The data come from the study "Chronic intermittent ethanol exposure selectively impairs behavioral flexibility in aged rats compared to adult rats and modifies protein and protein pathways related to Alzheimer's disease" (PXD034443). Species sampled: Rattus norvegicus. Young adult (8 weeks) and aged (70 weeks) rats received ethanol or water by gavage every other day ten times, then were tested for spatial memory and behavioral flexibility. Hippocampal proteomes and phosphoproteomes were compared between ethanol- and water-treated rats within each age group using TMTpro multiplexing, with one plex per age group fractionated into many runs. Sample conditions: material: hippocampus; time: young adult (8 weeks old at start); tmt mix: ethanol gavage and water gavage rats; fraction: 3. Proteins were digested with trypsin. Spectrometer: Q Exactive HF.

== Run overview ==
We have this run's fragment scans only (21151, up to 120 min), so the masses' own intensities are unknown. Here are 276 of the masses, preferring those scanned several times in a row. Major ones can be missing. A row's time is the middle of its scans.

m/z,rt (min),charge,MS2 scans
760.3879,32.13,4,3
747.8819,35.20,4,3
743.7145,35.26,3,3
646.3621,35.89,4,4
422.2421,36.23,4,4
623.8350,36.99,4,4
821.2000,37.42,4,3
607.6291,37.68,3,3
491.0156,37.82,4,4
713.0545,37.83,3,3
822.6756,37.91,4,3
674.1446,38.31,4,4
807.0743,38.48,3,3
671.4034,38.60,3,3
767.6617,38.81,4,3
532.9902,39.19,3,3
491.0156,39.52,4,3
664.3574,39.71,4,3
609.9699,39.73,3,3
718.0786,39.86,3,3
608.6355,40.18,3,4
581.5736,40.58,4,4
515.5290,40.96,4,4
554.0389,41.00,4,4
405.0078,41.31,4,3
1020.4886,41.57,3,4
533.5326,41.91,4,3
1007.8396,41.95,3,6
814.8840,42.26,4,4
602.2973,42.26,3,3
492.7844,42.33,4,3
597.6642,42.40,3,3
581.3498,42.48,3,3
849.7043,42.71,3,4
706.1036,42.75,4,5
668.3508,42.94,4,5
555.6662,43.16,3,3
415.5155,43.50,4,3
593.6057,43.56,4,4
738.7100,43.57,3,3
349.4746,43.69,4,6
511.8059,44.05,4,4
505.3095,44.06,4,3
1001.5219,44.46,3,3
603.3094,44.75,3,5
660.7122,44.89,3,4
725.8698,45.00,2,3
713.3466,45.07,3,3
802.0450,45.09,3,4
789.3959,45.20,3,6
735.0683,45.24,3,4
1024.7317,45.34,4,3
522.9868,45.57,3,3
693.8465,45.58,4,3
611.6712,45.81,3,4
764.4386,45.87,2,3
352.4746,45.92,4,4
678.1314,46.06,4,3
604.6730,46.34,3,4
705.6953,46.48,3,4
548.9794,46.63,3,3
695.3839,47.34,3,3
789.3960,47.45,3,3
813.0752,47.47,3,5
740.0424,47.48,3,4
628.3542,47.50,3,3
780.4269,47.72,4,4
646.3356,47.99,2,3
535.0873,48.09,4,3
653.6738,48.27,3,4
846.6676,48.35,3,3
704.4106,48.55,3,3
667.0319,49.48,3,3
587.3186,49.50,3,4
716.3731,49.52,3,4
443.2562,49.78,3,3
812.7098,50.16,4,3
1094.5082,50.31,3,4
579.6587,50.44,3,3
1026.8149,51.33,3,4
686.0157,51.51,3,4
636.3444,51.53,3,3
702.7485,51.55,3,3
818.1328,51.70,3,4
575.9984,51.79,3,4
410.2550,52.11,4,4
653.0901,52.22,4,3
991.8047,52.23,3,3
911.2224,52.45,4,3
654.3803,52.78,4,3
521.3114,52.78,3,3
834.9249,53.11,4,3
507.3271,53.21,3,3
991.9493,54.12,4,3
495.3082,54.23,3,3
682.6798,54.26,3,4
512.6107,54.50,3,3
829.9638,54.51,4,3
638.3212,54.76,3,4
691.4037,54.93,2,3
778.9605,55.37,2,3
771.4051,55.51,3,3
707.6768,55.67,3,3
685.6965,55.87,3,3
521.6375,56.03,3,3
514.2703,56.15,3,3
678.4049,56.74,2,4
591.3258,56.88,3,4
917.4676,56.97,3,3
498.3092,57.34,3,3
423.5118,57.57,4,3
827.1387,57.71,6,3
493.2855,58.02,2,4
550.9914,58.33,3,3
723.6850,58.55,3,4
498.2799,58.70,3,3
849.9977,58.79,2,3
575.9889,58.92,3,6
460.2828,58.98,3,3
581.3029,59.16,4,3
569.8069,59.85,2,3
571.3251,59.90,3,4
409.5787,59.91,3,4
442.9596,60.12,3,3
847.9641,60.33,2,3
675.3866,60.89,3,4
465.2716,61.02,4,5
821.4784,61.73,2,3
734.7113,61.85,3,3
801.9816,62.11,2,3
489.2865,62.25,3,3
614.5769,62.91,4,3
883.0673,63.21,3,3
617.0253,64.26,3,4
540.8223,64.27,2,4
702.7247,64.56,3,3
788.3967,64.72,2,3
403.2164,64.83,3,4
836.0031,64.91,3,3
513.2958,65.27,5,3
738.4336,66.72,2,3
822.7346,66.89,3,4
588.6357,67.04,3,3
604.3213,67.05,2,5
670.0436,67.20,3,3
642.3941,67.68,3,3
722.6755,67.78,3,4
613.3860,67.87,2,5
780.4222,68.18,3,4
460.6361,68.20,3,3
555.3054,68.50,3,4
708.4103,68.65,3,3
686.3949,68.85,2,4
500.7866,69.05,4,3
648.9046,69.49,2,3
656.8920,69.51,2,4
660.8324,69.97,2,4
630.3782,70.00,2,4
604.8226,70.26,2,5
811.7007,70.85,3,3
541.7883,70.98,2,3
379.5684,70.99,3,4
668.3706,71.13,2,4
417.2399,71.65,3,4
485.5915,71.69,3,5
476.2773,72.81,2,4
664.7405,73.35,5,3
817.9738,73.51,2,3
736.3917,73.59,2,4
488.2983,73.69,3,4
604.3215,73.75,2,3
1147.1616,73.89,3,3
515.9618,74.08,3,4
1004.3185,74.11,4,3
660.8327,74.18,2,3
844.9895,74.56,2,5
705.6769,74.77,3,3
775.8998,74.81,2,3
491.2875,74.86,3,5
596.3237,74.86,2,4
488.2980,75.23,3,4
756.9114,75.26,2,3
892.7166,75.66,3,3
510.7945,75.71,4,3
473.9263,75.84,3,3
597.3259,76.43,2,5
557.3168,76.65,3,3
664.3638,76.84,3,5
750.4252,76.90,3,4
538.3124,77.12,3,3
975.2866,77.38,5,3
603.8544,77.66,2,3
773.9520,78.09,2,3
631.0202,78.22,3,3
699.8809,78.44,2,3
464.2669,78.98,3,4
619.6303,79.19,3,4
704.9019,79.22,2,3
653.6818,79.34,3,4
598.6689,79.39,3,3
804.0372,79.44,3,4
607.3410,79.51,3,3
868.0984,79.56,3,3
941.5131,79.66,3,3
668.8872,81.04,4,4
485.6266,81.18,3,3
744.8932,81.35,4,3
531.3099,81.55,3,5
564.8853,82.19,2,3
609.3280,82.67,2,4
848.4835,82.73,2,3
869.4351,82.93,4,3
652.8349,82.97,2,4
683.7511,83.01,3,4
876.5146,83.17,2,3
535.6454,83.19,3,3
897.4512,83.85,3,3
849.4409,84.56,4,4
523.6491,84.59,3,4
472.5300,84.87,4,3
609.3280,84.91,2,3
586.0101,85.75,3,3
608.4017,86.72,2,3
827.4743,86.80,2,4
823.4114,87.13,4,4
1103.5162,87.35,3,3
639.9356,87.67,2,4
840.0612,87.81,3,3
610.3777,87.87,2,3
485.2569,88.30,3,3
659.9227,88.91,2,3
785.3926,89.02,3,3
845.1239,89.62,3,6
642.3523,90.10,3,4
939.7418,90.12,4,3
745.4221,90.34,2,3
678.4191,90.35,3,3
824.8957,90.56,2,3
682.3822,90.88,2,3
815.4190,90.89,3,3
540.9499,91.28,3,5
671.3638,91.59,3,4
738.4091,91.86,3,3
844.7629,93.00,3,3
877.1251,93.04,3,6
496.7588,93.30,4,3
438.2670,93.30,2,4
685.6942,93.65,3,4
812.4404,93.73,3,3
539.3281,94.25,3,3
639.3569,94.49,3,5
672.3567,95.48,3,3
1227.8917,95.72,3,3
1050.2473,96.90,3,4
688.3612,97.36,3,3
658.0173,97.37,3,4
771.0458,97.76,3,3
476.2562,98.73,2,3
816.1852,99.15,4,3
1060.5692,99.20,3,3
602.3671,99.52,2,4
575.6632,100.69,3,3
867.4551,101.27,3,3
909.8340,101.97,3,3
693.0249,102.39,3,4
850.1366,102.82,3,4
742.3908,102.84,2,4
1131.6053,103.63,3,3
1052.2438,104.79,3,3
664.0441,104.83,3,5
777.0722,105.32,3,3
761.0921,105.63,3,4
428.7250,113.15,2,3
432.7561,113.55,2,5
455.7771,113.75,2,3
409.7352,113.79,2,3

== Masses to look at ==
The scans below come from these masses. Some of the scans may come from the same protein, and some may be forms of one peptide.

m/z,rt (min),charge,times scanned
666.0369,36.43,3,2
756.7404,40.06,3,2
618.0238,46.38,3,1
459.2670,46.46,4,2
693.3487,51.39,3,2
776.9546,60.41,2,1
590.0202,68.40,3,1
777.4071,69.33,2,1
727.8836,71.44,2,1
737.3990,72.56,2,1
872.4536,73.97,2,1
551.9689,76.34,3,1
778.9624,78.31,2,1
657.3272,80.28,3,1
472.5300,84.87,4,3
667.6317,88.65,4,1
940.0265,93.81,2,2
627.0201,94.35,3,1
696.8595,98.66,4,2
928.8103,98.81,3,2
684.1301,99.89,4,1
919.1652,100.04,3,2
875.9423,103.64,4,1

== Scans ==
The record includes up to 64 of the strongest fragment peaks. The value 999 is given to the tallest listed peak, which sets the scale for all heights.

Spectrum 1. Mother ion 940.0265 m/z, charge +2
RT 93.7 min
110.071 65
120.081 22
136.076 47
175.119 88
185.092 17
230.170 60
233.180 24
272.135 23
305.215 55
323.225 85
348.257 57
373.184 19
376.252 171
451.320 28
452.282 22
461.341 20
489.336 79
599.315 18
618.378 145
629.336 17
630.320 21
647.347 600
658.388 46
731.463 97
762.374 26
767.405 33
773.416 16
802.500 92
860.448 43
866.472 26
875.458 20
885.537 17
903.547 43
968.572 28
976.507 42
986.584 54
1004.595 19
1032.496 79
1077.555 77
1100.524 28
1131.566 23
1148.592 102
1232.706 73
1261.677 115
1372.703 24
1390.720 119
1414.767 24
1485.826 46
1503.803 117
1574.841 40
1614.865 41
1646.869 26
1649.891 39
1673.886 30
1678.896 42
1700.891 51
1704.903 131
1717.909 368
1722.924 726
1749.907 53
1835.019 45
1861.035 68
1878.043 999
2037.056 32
Best candidate: [TMTpro]-AIELATTLDGSLTNR
Probability: 99%
Identified fragments: y1 175.119, y2-NH3 272.135, intact tag 305.215, a1 348.257, y3-NH3 373.184, b1 376.252, a2 461.341, b2 489.336, b3 618.378, y6-H2O 629.336, y6-NH3 630.320, y6 647.347, b4 731.463, y7 762.374, b5 802.500, y8 875.458, b6-H2O 885.537, b6 903.547, y9 976.507, b7-H2O 986.584, b7 1004.595, y10 1077.555, y11-NH3 1131.566, y11 1148.592, b9 1232.706, y12 1261.677, y13-H2O 1372.703, y13 1390.720, y14 1503.803

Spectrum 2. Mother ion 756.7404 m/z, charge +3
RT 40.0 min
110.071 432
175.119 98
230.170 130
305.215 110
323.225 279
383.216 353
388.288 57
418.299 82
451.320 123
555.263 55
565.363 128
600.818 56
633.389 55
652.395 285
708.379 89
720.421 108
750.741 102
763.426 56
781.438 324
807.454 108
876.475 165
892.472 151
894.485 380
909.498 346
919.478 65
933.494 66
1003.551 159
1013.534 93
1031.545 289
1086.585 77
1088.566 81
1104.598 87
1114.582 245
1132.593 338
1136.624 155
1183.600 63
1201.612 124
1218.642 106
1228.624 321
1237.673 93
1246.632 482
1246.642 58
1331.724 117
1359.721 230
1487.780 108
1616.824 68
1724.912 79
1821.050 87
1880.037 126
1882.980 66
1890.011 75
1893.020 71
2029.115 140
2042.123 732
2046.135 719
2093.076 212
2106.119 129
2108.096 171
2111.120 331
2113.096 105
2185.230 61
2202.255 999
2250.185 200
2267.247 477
Best candidate: [TMTpro]-LGSASSSHTNIQESNK[TMTpro]
Probability: 99%
Identified fragments: Imm-H 110.071, intact tag 305.215, b1 418.299, y1 451.320, y2 565.363, b4 633.389, y3 652.395, b5 720.421, precursor-H2O+++ 750.741, y4-H2O 763.426, y4 781.438, b6 807.454, b7-H2O 876.475, y5-NH3 892.472, b7 894.485, y5 909.498, a8 1003.551, b8-H2O 1013.534, b8 1031.545, a9 1104.598, b9-H2O 1114.582, b9 1132.593, y7 1136.624, a10 1218.642, b10-H2O 1228.624, y8 1237.673, b10 1246.632, a11 1331.724, b11 1359.721, b12 1487.780, b13 1616.824

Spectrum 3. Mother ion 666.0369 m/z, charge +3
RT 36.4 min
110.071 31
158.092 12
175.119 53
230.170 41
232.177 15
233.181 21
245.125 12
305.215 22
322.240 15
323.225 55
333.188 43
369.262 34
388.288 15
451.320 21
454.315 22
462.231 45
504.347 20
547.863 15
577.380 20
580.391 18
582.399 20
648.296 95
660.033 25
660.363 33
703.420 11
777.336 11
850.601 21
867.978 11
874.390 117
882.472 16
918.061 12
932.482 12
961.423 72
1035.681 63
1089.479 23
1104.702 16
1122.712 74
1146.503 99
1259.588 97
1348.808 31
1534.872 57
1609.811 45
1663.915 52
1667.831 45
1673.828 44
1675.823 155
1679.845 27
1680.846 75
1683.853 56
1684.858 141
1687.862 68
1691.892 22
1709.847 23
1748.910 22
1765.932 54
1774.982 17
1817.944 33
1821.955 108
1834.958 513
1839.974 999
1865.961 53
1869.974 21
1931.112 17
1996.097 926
Best candidate: [TMTpro]-K[TMTpro]LGQSPEGEEASR
Probability: 99%
Identified fragments: y1-NH3 158.092, y1 175.119, y2-NH3 245.125, intact tag 305.215, y3 333.188, b1++ 369.262, b3++ 454.315, y4 462.231, y6 648.296, precursor-H2O+++ 660.033, precursor-NH3+++ 660.363, b8++ 703.420, y7 777.336, b2 850.601, b11++ 867.978, y8 874.390, y9 961.423, b4 1035.681, y10 1089.479, b5-H2O 1104.702, b5 1122.712, y11 1146.503, y12 1259.588, b7 1348.808, b9 1534.872, b10 1663.915, precursor 1996.097

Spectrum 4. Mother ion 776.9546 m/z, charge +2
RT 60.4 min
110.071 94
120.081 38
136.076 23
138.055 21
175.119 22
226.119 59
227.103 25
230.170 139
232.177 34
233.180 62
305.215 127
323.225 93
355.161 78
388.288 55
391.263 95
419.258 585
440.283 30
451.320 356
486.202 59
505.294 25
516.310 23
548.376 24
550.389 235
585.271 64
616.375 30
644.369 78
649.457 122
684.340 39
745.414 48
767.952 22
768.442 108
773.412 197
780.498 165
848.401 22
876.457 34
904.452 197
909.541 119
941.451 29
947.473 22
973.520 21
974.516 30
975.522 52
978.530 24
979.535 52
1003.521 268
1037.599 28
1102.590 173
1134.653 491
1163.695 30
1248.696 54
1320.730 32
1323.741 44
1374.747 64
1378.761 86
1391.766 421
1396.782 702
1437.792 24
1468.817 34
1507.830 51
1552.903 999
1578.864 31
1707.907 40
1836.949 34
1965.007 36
Best candidate: [TMTpro]-NPQEMVVK[TMTpro]
Probability: 99%
Identified fragments: internal-PQ 226.119, intact tag 305.215, internal-PQE 355.161, a1 391.263, b1 419.258, y1 451.320, internal-PQEM 486.202, b2 516.310, y2 550.389, internal-PQEMV 585.271, a3 616.375, b3 644.369, y3 649.457, internal-PQEMVV 684.340, a4 745.414, precursor-H2O++ 767.952, precursor-NH3++ 768.442, b4 773.412, y4 780.498, a5 876.457, b5 904.452, y5 909.541, a6 975.522, b6 1003.521, y6 1037.599, b7 1102.590, y7 1134.653, precursor 1552.903

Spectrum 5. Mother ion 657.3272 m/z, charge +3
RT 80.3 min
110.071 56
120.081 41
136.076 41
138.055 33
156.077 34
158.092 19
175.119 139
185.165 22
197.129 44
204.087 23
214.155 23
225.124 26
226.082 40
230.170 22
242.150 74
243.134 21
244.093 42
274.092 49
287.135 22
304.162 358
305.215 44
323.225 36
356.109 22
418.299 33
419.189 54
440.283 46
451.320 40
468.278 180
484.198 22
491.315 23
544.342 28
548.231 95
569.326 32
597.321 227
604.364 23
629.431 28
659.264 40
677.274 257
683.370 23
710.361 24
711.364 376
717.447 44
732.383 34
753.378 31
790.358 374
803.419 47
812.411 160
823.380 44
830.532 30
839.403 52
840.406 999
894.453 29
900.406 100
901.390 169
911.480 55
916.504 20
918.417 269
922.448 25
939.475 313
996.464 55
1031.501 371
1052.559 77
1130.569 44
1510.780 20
Best candidate: [TMTpro]-YENEVLQLEEDER
Probability: 99%
Identified fragments: Imm-Y 136.076, y1-NH3 158.092, y1 175.119, internal-LQ-CO 214.155, internal-LE-H2O 225.124, internal-EN-H2O 226.082, internal-LQ 242.150, internal-LE 243.134, internal-EN 244.093, y2-NH3 287.135, y2 304.162, intact tag 305.215, y3 419.189, a1 440.283, b1 468.278, y4 548.231, a2 569.326, b2 597.321, y5-H2O 659.264, y5 677.274, a3 683.370, b3 711.364, y6 790.358, a4 812.411, b4-NH3 823.380, b4 840.406, y7-H2O 900.406, y7-NH3 901.390, a5 911.480, y7 918.417, b5-NH3 922.448, b5 939.475, y8 1031.501, b6 1052.559, y9 1130.569

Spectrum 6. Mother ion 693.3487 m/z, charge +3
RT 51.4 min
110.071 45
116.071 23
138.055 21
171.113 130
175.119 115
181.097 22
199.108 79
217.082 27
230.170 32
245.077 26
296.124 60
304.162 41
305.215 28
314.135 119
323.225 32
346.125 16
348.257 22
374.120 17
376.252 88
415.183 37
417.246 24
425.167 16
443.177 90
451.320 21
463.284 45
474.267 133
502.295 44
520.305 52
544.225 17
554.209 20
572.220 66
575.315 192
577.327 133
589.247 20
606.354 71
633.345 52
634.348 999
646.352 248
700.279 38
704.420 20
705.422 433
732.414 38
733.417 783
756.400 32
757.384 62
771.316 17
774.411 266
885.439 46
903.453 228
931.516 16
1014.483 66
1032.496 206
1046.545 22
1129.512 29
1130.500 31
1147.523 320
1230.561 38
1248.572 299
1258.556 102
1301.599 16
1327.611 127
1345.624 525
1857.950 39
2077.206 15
Best candidate: no reliable match

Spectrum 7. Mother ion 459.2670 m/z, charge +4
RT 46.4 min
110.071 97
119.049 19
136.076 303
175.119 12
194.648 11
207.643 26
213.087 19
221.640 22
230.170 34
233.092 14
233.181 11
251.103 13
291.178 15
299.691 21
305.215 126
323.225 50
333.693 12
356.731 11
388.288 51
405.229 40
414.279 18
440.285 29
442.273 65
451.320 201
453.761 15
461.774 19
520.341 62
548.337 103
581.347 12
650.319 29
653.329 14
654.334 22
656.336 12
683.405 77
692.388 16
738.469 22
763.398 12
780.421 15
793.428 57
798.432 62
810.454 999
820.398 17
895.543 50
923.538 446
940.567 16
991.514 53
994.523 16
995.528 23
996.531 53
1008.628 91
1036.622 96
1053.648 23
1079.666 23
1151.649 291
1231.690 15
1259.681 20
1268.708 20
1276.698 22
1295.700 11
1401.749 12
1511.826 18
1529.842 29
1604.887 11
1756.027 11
Best candidate: [TMTpro]-HRPDLIDYS[Dehydrated]K[TMTpro]
Probability: 90%
Identified fragments: Imm-H 110.071, Imm-Y 136.076, internal-PD 213.087, b1++ 221.640, internal-YS[Dehydrated] 233.092, b2-NH3++ 291.178, b2++ 299.691, intact tag 305.215, y3-NH3++ 333.693, a1 414.279, b1 442.273, y1 451.320, b5-NH3++ 453.761, y2 520.341, b2-NH3 581.347, y3 683.405, y4-H2O 780.421, b4-NH3 793.428, y4 798.432, b4 810.454, a5 895.543, b5 923.538, a6 1008.628, b6 1036.622, b7 1151.649

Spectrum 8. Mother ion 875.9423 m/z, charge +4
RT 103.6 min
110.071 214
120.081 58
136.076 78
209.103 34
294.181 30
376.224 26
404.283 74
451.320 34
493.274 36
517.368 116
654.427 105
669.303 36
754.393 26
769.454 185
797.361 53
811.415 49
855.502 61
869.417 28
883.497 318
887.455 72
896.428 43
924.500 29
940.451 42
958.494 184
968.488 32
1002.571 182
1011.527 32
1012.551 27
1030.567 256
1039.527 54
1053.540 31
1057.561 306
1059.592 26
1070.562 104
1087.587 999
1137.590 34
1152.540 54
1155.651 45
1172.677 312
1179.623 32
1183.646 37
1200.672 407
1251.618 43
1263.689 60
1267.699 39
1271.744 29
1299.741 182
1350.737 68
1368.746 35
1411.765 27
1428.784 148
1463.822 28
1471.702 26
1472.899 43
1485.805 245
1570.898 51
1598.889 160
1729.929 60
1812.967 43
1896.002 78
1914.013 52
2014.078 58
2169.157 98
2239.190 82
Best candidate: [TMTpro]-THTQDAVPLTLGQEFSGYVQQVQYAMER
Probability: 90%
Identified fragments: Imm-H 110.071, Imm-F 120.081, Imm-Y 136.076, y5 669.303, y6 797.361, b5 887.455, y7 896.428, b6 958.494, b7 1057.561, b8-NH3 1137.590, y9 1152.540, y10 1251.618, b9 1267.699, b10-H2O 1350.737, b10 1368.746, b11-H2O 1463.822, y12 1471.702

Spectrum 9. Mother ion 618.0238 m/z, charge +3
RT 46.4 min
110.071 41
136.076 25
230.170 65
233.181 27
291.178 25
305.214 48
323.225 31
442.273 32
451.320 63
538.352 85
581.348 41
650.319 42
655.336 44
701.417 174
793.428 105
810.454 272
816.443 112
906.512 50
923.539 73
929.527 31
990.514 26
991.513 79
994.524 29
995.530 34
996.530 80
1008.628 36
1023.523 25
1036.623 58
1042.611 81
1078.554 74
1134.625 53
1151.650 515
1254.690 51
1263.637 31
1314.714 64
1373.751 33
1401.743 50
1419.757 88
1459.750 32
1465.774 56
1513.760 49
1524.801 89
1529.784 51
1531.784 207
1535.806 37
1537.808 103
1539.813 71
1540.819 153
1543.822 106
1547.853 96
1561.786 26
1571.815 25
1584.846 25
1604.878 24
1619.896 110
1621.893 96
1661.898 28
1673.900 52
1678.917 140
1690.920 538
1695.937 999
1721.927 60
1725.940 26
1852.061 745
Compared with scan 7, the neutral mass is about 18.01 Da heavier. Recurring here: that scan's b1, b4, b5, b6, b7 and y1. Moved by the same mass: that scan's y2 to 538.352, y3 to 701.417, y4 to 816.443.
Best candidate: [TMTpro]-HRPDLIDYSK[TMTpro]
Probability: 99%
Identified fragments: Imm-H 110.071, Imm-Y 136.076, b2-NH3++ 291.178, intact tag 305.214, b1 442.273, y1 451.320, y2 538.352, b2-NH3 581.348, y3 701.417, b4-NH3 793.428, b4 810.454, y4 816.443, b5-NH3 906.512, b5 923.539, y5 929.527, a6 1008.628, b6 1036.623, y6 1042.611, b7-NH3 1134.625, b7 1151.650, y8 1254.690, b8 1314.714, a9 1373.751, b9 1401.743, precursor 1852.061

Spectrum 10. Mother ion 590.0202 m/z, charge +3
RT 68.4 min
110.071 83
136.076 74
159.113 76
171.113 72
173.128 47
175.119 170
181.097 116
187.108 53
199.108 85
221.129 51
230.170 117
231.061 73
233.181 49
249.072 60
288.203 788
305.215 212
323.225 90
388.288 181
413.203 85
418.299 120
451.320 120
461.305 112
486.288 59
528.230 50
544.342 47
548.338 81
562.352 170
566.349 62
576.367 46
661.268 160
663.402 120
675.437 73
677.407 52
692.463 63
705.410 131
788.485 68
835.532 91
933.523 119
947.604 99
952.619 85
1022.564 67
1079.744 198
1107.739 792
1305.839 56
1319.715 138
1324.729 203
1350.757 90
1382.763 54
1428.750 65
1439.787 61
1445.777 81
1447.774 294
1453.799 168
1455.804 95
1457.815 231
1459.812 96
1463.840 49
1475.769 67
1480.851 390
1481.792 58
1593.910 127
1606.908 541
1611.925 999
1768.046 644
Best candidate: [TMTpro]-LSAELDK[TMTpro]DLR
Probability: 99%
Identified fragments: y1 175.119, y2 288.203, intact tag 305.215, b1 418.299, b3 576.367, b4 705.410, y4 835.532, b6 933.523, y9 1350.757, b8 1480.851, precursor 1768.046

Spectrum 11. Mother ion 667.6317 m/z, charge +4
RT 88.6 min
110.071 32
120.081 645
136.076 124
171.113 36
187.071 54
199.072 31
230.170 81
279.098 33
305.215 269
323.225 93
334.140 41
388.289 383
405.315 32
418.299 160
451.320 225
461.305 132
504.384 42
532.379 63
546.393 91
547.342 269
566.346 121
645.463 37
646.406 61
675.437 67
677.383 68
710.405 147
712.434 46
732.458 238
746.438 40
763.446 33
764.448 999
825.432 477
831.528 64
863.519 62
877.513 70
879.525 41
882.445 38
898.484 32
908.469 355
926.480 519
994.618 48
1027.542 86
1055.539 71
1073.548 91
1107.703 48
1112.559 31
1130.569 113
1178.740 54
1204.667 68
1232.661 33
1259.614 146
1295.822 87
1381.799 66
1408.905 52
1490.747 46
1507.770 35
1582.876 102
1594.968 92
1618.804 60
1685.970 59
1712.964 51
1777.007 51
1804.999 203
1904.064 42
Best candidate: [TMTpro]-IEYDTFGELK[TMTpro]VPTDK[TMTpro]
Probability: 99%
Identified fragments: Imm-F 120.081, Imm-Y 136.076, internal-GE 187.071, internal-YD 279.098, intact tag 305.215, internal-FGE 334.140, b1 418.299, y1 451.320, internal-K[TMTpro]V-CO 504.384, internal-K[TMTpro]V 532.379, internal-LK[TMTpro] 546.393, b2 547.342, y2 566.346, internal-LK[TMTpro]V 645.463, internal-ELK[TMTpro] 675.437, b3 710.405, internal-GELK[TMTpro] 732.458, y4-H2O 746.438, y4 764.448, b4 825.432, y5 863.519, a5 898.484, b5-H2O 908.469, b5 926.480, b6-H2O 1055.539, b6 1073.548, b7-H2O 1112.559, b7 1130.569, b8 1259.614, y6 1295.822, y7 1408.905, y9 1594.968, a10 1777.007, b10 1804.999, b11 1904.064

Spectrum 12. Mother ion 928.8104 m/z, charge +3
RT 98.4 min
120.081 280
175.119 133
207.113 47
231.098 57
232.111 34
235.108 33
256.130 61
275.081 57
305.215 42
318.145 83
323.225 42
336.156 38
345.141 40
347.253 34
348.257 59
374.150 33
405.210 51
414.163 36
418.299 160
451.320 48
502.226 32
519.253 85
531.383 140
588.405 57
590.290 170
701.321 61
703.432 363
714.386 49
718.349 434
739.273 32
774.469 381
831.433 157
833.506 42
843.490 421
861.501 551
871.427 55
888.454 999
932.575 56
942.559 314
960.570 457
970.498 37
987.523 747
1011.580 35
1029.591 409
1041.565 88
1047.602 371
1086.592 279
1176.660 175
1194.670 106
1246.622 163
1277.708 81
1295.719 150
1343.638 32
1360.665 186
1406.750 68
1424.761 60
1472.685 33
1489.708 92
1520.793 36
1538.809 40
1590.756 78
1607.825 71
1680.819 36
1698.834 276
Best candidate: [TMTpro]-LLGDASVSFTENC[Carbamidomethyl]VVGIQANTER
Probability: 99%
Identified fragments: Imm-F 120.081, y1 175.119, internal-SF-CO 207.113, internal-TE 231.098, internal-SF 235.108, internal-NC[Carbamidomethyl] 275.081, intact tag 305.215, internal-SFT-H2O 318.145, internal-SFT 336.156, internal-TEN 345.141, internal-NC[Carbamidomethyl]V 374.150, y3 405.210, b1 418.299, y4-NH3 502.226, y4 519.253, b2 531.383, b3 588.405, y5 590.290, y6-NH3 701.321, b4 703.432, y6 718.349, b5 774.469, y7 831.433, a6 833.506, b6-H2O 843.490, b6 861.501, y8-NH3 871.427, y8 888.454, a7 932.575, b7-H2O 942.559, b7 960.570, y9-NH3 970.498, y9 987.523, b8-H2O 1029.591, b8 1047.602, y10 1086.592, b9-H2O 1176.660, b9 1194.670, y11 1246.622, b10-H2O 1277.708, b10 1295.719, y12-NH3 1343.638, y12 1360.665, b11-H2O 1406.750, b11 1424.761, y13-NH3 1472.685, y13 1489.708, b12-H2O 1520.793, b12 1538.809, y14 1590.756, b13-H2O 1680.819, b13 1698.834

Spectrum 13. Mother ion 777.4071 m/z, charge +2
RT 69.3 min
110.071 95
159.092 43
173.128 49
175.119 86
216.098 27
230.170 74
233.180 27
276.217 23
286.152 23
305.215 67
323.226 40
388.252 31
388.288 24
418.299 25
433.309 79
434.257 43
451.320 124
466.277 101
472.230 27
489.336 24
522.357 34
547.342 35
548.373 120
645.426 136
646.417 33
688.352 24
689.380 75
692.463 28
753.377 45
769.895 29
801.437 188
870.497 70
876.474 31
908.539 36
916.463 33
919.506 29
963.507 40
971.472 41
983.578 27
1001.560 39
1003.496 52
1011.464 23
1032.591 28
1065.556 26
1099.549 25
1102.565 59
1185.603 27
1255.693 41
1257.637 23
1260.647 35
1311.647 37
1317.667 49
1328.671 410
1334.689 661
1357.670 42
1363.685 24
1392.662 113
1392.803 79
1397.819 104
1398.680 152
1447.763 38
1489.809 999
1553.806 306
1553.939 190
Best candidate: [TMTpro]-M[Oxidation]VSDIAGAWQR
Probability: 90%
Identified fragments: Imm-W 159.092, y1 175.119, y2-NH3 286.152, intact tag 305.215, y3-NH3 472.230, y6 688.352, b4-CH4SO 689.380, b4 753.377, y7 801.437, y8 916.463, b8-CH4SO 1001.560, y9 1003.496, b8 1065.556, y10 1102.565, precursor 1553.806
Probably mixed in: [TMTpro]-ELVSEGIAK[TMTpro] (2+, m/z 777.47): y1 451.320, y2 522.357, b2 547.342, y4 692.463, y6 908.539, b6 919.506, b7 1032.591

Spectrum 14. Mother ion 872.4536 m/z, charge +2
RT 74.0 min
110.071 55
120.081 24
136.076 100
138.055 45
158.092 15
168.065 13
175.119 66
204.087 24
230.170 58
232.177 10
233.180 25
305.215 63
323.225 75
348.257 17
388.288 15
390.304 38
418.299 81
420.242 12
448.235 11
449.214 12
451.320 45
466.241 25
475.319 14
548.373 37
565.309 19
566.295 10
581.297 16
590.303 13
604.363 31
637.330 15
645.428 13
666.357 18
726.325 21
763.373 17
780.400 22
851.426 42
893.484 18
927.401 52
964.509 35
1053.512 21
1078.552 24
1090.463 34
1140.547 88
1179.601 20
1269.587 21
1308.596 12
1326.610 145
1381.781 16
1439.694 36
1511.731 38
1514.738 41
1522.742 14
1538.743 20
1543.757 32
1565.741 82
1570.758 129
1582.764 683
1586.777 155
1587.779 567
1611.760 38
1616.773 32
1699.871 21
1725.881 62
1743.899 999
Best candidate: [TMTpro]-LGESC[Carbamidomethyl]INTVGSFR
Probability: 99%
Identified fragments: Imm-F 120.081, y1-NH3 158.092, y1 175.119, intact tag 305.215, a1 390.304, b1 418.299, y4-H2O 448.235, y4-NH3 449.214, y4 466.241, b2 475.319, y5 565.309, b3 604.363, y6 666.357, y7-NH3 763.373, y7 780.400, b5 851.426, y8 893.484, b6 964.509, y9 1053.512, b7 1078.552, y10 1140.547, b8 1179.601, y11 1269.587, y12-H2O 1308.596, y12 1326.610, precursor 1743.899

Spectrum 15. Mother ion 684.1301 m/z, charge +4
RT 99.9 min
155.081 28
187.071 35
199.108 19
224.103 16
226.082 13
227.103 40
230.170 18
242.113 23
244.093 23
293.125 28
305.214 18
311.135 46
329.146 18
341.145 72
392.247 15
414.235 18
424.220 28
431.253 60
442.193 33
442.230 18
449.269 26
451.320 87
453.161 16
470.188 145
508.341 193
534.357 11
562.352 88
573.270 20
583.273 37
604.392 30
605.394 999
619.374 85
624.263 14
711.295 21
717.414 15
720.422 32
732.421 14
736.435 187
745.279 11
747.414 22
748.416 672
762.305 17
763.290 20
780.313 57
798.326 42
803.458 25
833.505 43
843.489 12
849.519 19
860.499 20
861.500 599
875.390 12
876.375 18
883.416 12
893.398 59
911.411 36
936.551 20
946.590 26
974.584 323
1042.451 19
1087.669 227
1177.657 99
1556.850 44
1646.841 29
Best candidate: [TMTpro]-SGLGELILPENEPGSSIMPGK[TMTpro]
Probability: 99%
Identified fragments: internal-PG 155.081, internal-GE 187.071, internal-PE-CO 199.108, internal-PGS-H2O 224.103, internal-EN-H2O 226.082, internal-PE 227.103, internal-PGS 242.113, internal-EN 244.093, intact tag 305.214, internal-PGSS 329.146, internal-PEN 341.145, b1 392.247, b2-H2O 431.253, internal-PGSSI 442.230, b2 449.269, y1 451.320, internal-PENE 470.188, y2 508.341, a3 534.357, b3 562.352, internal-PGSSIM 573.270, y3 605.394, b4 619.374, internal-PENEPG 624.263, a5 720.422, y4 736.435, b5 748.416, a6 833.505, b6-H2O 843.489, y5 849.519, b6 861.500, y6 936.551, a7 946.590, b7 974.584, b8 1087.669, y9 1177.657, b12 1556.850, y13 1646.841

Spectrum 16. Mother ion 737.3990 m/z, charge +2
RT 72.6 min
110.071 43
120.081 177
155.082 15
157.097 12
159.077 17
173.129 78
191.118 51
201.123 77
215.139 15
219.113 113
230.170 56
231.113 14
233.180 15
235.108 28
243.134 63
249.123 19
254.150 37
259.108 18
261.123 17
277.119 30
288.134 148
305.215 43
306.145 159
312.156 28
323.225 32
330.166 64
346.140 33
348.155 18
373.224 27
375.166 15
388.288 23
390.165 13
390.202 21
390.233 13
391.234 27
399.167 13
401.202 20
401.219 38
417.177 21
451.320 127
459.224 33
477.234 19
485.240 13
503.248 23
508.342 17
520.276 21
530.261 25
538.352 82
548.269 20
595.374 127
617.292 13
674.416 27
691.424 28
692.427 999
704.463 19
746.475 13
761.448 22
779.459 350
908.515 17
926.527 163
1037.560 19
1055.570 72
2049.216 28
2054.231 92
Best candidate: FASLEFSPGSK[TMTpro]
Probability: 99%
Identified fragments: Imm-F 120.081, internal-PG 155.082, internal-AS 159.077, internal-SL-CO 173.129, a2 191.118, internal-SL 201.123, internal-LE-CO 215.139, b2 219.113, internal-FS 235.108, internal-LE 243.134, internal-EF-CO 249.123, internal-EF-H2O 259.108, internal-EF 277.119, b3-H2O 288.134, intact tag 305.215, b3 306.145, internal-SLE-H2O 312.156, internal-SLE 330.166, internal-LEF 390.202, y5++ 390.233, internal-ASLE 401.202, b4-H2O 401.219, y1 451.320, internal-SLEF 477.234, a5 520.276, b5-H2O 530.261, y2 538.352, b5 548.269, y3 595.374, y4-H2O 674.416, y4 692.427, y5-H2O 761.448, y5 779.459, y6-H2O 908.515, y6 926.527, y7-H2O 1037.560, y7 1055.570

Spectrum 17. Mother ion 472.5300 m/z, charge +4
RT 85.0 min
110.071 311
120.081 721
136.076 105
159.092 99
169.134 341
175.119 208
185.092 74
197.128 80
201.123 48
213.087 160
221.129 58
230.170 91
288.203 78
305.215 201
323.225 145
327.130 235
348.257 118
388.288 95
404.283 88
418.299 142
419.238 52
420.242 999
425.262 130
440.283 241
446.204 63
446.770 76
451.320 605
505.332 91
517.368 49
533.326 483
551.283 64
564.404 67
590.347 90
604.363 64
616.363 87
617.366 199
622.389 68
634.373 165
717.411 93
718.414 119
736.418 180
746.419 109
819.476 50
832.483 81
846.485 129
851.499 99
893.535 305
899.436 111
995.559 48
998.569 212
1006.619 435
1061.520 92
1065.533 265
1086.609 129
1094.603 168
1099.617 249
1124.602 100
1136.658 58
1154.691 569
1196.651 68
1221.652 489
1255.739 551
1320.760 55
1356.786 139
Best candidate: no reliable match

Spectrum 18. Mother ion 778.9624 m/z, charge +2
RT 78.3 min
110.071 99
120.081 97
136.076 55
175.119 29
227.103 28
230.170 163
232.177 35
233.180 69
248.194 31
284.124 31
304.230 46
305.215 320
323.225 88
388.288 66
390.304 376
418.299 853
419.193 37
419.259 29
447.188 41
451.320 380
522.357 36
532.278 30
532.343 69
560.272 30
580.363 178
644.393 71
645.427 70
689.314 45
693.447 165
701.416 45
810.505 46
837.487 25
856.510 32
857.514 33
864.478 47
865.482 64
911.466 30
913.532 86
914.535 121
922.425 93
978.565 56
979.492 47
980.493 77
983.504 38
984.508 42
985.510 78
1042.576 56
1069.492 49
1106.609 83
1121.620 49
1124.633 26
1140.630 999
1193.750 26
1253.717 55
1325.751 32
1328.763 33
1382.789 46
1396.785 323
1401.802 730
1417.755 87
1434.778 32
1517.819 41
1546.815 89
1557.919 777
Best candidate: [TMTpro]-LPEGYLEK[TMTpro]
Probability: 99%
Identified fragments: Imm-Y 136.076, internal-PEG 284.124, intact tag 305.215, a1 390.304, b1 418.299, internal-PEGY 447.188, y1 451.320, internal-PEGYL 560.272, y2 580.363, b3 644.393, internal-PEGYLE 689.314, y3 693.447, b4 701.416, y4 856.510, y4 iso1 857.514, b5 864.478, y5 913.532, y6 1042.576, b7 1106.609, y7-H2O 1121.620

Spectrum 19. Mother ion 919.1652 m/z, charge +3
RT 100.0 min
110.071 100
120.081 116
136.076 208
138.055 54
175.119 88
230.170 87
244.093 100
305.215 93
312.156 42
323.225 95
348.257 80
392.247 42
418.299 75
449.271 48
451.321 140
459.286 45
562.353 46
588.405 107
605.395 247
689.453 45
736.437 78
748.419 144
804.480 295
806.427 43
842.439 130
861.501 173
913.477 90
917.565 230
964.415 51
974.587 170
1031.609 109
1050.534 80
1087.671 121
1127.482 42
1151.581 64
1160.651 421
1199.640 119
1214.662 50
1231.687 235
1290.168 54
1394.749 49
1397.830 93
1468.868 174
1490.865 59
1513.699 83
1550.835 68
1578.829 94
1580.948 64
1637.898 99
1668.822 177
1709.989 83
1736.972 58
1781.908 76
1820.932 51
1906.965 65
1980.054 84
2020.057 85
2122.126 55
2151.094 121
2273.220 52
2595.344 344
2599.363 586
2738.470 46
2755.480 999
Against scan 15, this peptide measures about 21.98 Da heavier. The peaks in common include scan 15's b3, b5, b6, b7, b8, y1, y3 and y4. Moved by the same mass: scan 15's b12 to 1578.829, y13 to 1668.822.
Best candidate: [TMTpro]-SGLGELILPENEPGSSIMPGK[TMTpro] with a sodium ion in place of a proton (+21.982 Da); the site is not settled
Probability: 90%
Identified fragments: intact tag 305.215, b1 392.247, b2 449.271, y1 451.321, b3 562.353, y3 605.395, y4 736.437, b5 748.419, b6 861.501, b7 974.587, b8 1087.671, a12 1550.835, b12 1578.829, y13 1668.822, y14 1781.908, b16 1906.965, b17 2020.057, b18 2151.094, precursor 2755.480

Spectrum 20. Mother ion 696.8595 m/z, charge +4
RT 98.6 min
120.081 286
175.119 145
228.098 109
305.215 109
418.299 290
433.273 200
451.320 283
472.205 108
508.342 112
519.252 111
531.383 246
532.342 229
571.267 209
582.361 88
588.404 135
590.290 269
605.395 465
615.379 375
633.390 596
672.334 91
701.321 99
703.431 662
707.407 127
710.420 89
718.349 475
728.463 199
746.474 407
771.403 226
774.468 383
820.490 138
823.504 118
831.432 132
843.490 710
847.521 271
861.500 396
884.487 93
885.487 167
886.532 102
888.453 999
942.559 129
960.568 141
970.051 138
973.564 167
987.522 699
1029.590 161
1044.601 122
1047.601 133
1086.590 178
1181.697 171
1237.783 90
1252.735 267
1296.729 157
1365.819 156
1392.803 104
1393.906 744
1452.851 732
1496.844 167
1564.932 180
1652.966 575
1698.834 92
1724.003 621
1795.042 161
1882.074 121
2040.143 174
The same neutral mass as scan 12, in a different charge state and at about the same time. Shared peaks include that scan's y1, y4, y5, y6, y7, y8, y9 and y10.
Best candidate: [TMTpro]-LLGDASVSFTENC[Carbamidomethyl]VVGIQANTER
Probability: 99%
Identified fragments: Imm-F 120.081, y1 175.119, intact tag 305.215, b1 418.299, y4 519.252, b2 531.383, b3 588.404, y5 590.290, y6-NH3 701.321, b4 703.431, y6 718.349, a5 746.474, b5 774.468, y7 831.432, b6-H2O 843.490, b6 861.500, y8 888.453, b7-H2O 942.559, b7 960.568, y9 987.522, b8-H2O 1029.590, b8 1047.601, y10 1086.590, b13 1698.834

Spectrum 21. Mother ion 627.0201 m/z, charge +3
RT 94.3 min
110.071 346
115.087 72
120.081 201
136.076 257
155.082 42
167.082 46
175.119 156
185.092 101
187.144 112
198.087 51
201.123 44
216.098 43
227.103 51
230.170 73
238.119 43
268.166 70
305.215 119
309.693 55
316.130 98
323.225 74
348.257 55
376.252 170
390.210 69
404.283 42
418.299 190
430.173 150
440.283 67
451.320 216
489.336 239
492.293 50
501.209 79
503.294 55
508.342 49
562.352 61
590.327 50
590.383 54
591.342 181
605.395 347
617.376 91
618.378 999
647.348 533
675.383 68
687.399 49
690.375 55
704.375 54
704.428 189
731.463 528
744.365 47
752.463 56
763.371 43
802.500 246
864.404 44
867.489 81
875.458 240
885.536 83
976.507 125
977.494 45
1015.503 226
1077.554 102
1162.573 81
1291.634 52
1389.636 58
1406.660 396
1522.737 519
Same neutral mass as scan 1, in a different charge state. Recurring here: scan 1's b3, b4, b5, y1, y6, y8, y9 and y10.
Best candidate: [TMTpro]-AIELATTLDGSLTNR
Probability: 99%
Identified fragments: y1 175.119, internal-TN-H2O 198.087, internal-SL 201.123, internal-TN 216.098, intact tag 305.215, a1 348.257, b1 376.252, y3 390.210, b2 489.336, y4 503.294, y5 590.327, a3 590.383, b3 618.378, y6 647.348, b4 731.463, y7-H2O 744.365, b5 802.500, y8 875.458, b6-H2O 885.536, y9 976.507, y10 1077.554

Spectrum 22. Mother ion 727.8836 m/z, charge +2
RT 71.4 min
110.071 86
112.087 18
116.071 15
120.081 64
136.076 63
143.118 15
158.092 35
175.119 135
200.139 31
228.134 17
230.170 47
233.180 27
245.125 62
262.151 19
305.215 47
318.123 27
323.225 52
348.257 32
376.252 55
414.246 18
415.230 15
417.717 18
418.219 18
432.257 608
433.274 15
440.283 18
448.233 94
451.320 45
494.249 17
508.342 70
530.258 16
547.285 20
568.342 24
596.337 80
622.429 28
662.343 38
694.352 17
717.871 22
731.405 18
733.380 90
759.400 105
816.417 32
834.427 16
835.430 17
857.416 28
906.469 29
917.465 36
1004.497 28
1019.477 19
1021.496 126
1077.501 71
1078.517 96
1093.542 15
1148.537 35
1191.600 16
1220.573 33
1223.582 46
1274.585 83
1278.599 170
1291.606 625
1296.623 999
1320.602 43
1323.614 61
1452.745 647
Best candidate: [TMTpro]-AGYYFDGISR picked at isotope +2
Probability: 90%
Identified fragments: Imm-R-NH3 112.087, Imm-F 120.081, Imm-Y 136.076, y1-NH3 158.092, y1 175.119, y2-NH3 245.125, y2 262.151, intact tag 305.215, a1 348.257, b1 376.252, y4-H2O 414.246, y4-NH3 415.230, y4 432.257, b2 433.274, y5-NH3 530.258, y5 547.285, a3 568.342, b3 596.337, y6 694.352, precursor-H2O++ 717.871, a4 731.405, b4 759.400, y7 857.416, b5 906.469, b6 1021.496, y9 1077.501, b7 1078.517, b8 1191.600, precursor 1452.745

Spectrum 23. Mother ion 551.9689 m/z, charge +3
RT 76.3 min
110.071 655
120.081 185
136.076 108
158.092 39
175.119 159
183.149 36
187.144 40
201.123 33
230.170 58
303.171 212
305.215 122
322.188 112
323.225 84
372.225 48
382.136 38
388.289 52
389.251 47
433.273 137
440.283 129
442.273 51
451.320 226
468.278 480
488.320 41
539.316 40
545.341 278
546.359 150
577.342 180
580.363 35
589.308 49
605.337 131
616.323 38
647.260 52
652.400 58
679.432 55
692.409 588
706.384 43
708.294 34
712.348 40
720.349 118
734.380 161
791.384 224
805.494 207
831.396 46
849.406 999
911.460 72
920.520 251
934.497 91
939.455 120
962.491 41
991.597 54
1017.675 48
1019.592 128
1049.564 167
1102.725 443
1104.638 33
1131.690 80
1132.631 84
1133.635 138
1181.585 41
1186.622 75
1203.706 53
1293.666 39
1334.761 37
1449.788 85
Best candidate: [TMTpro]-YHEDIFGVTLR
Probability: 99%
Identified fragments: Imm-H 110.071, Imm-F 120.081, Imm-Y 136.076, y1-NH3 158.092, y1 175.119, internal-VT 201.123, b2++ 303.171, intact tag 305.215, y3-NH3 372.225, internal-HED 382.136, y3 389.251, a1 440.283, b1 468.278, y4 488.320, y5 545.341, a2 577.342, b2 605.337, y6 692.409, a3 706.384, b3 734.380, y7 805.494, b4-H2O 831.396, b4 849.406, y8 920.520, a5 934.497, b5 962.491, y9 1049.564, y10 1186.622

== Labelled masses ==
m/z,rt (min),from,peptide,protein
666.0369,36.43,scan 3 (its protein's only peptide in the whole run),[TMTpro]-K[TMTpro]LGQSPEGEEASR,Pnck (rests on one peptide)
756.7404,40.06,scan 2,[TMTpro]-LGSASSSHTNIQESNK[TMTpro],Camk4
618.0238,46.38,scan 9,[TMTpro]-HRPDLIDYSK[TMTpro],Actn2
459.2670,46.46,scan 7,[TMTpro]-HRPDLIDYS[Dehydrated]K[TMTpro],Actn2
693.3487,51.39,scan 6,unknown,-
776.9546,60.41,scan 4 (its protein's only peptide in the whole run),[TMTpro]-NPQEMVVK[TMTpro],Trip4 (rests on one peptide)
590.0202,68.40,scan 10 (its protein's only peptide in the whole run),[TMTpro]-LSAELDK[TMTpro]DLR,Sorbs3 (rests on one peptide)
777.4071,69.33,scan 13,[TMTpro]-M[Oxidation]VSDIAGAWQR,Actn2
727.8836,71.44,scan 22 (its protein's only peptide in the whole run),[TMTpro]-AGYYFDGISR picked at isotope +2,Fbln1 (rests on one peptide)
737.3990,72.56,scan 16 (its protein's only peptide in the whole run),FASLEFSPGSK[TMTpro],Emc1 (rests on one peptide)
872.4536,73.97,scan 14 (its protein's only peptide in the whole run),[TMTpro]-LGESC[Carbamidomethyl]INTVGSFR,Fbln1 (rests on one peptide)
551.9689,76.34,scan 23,[TMTpro]-YHEDIFGVTLR,Nos1
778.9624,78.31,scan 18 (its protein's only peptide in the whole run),[TMTpro]-LPEGYLEK[TMTpro],Usp11 (rests on one peptide)
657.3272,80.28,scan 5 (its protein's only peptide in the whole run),[TMTpro]-YENEVLQLEEDER,Scn1b (rests on one peptide)
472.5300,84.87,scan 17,unknown,-
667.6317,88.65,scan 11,[TMTpro]-IEYDTFGELK[TMTpro]VPTDK[TMTpro],Fh
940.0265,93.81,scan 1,[TMTpro]-AIELATTLDGSLTNR,Naa15
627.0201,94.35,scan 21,[TMTpro]-AIELATTLDGSLTNR,Naa15
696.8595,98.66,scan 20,[TMTpro]-LLGDASVSFTENC[Carbamidomethyl]VVGIQANTER,Fh
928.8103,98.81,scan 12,[TMTpro]-LLGDASVSFTENC[Carbamidomethyl]VVGIQANTER,Fh
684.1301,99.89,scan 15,[TMTpro]-SGLGELILPENEPGSSIMPGK[TMTpro],Fh
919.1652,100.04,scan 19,[TMTpro]-SGLGELILPENEPGSSIMPGK[TMTpro] with a sodium ion in place of a proton (+21.982 Da); the site is not settled,Fh
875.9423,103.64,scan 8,[TMTpro]-THTQDAVPLTLGQEFSGYVQQVQYAMER,Fh

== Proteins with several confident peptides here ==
- Scans 7, 9 and 13: 2 peptides of Actinin alpha 2 (Actn2, A0A8I6ARF4). These scans cover residues 267-276 and 441-451 of its 968 residues.
- Scans 8, 11, 12, 15, 19 and 20: 4 peptides of Fumarate hydratase, mitochondrial (Fh, P14408). These scans cover residues 49-63, 231-258, 348-368 and 419-441 of its 507 residues.
- Scans 14 and 22: 2 peptides of Fibulin-1 (Fbln1, D3ZQ25). These scans cover residues 231-243 and 388-397 of its 705 residues.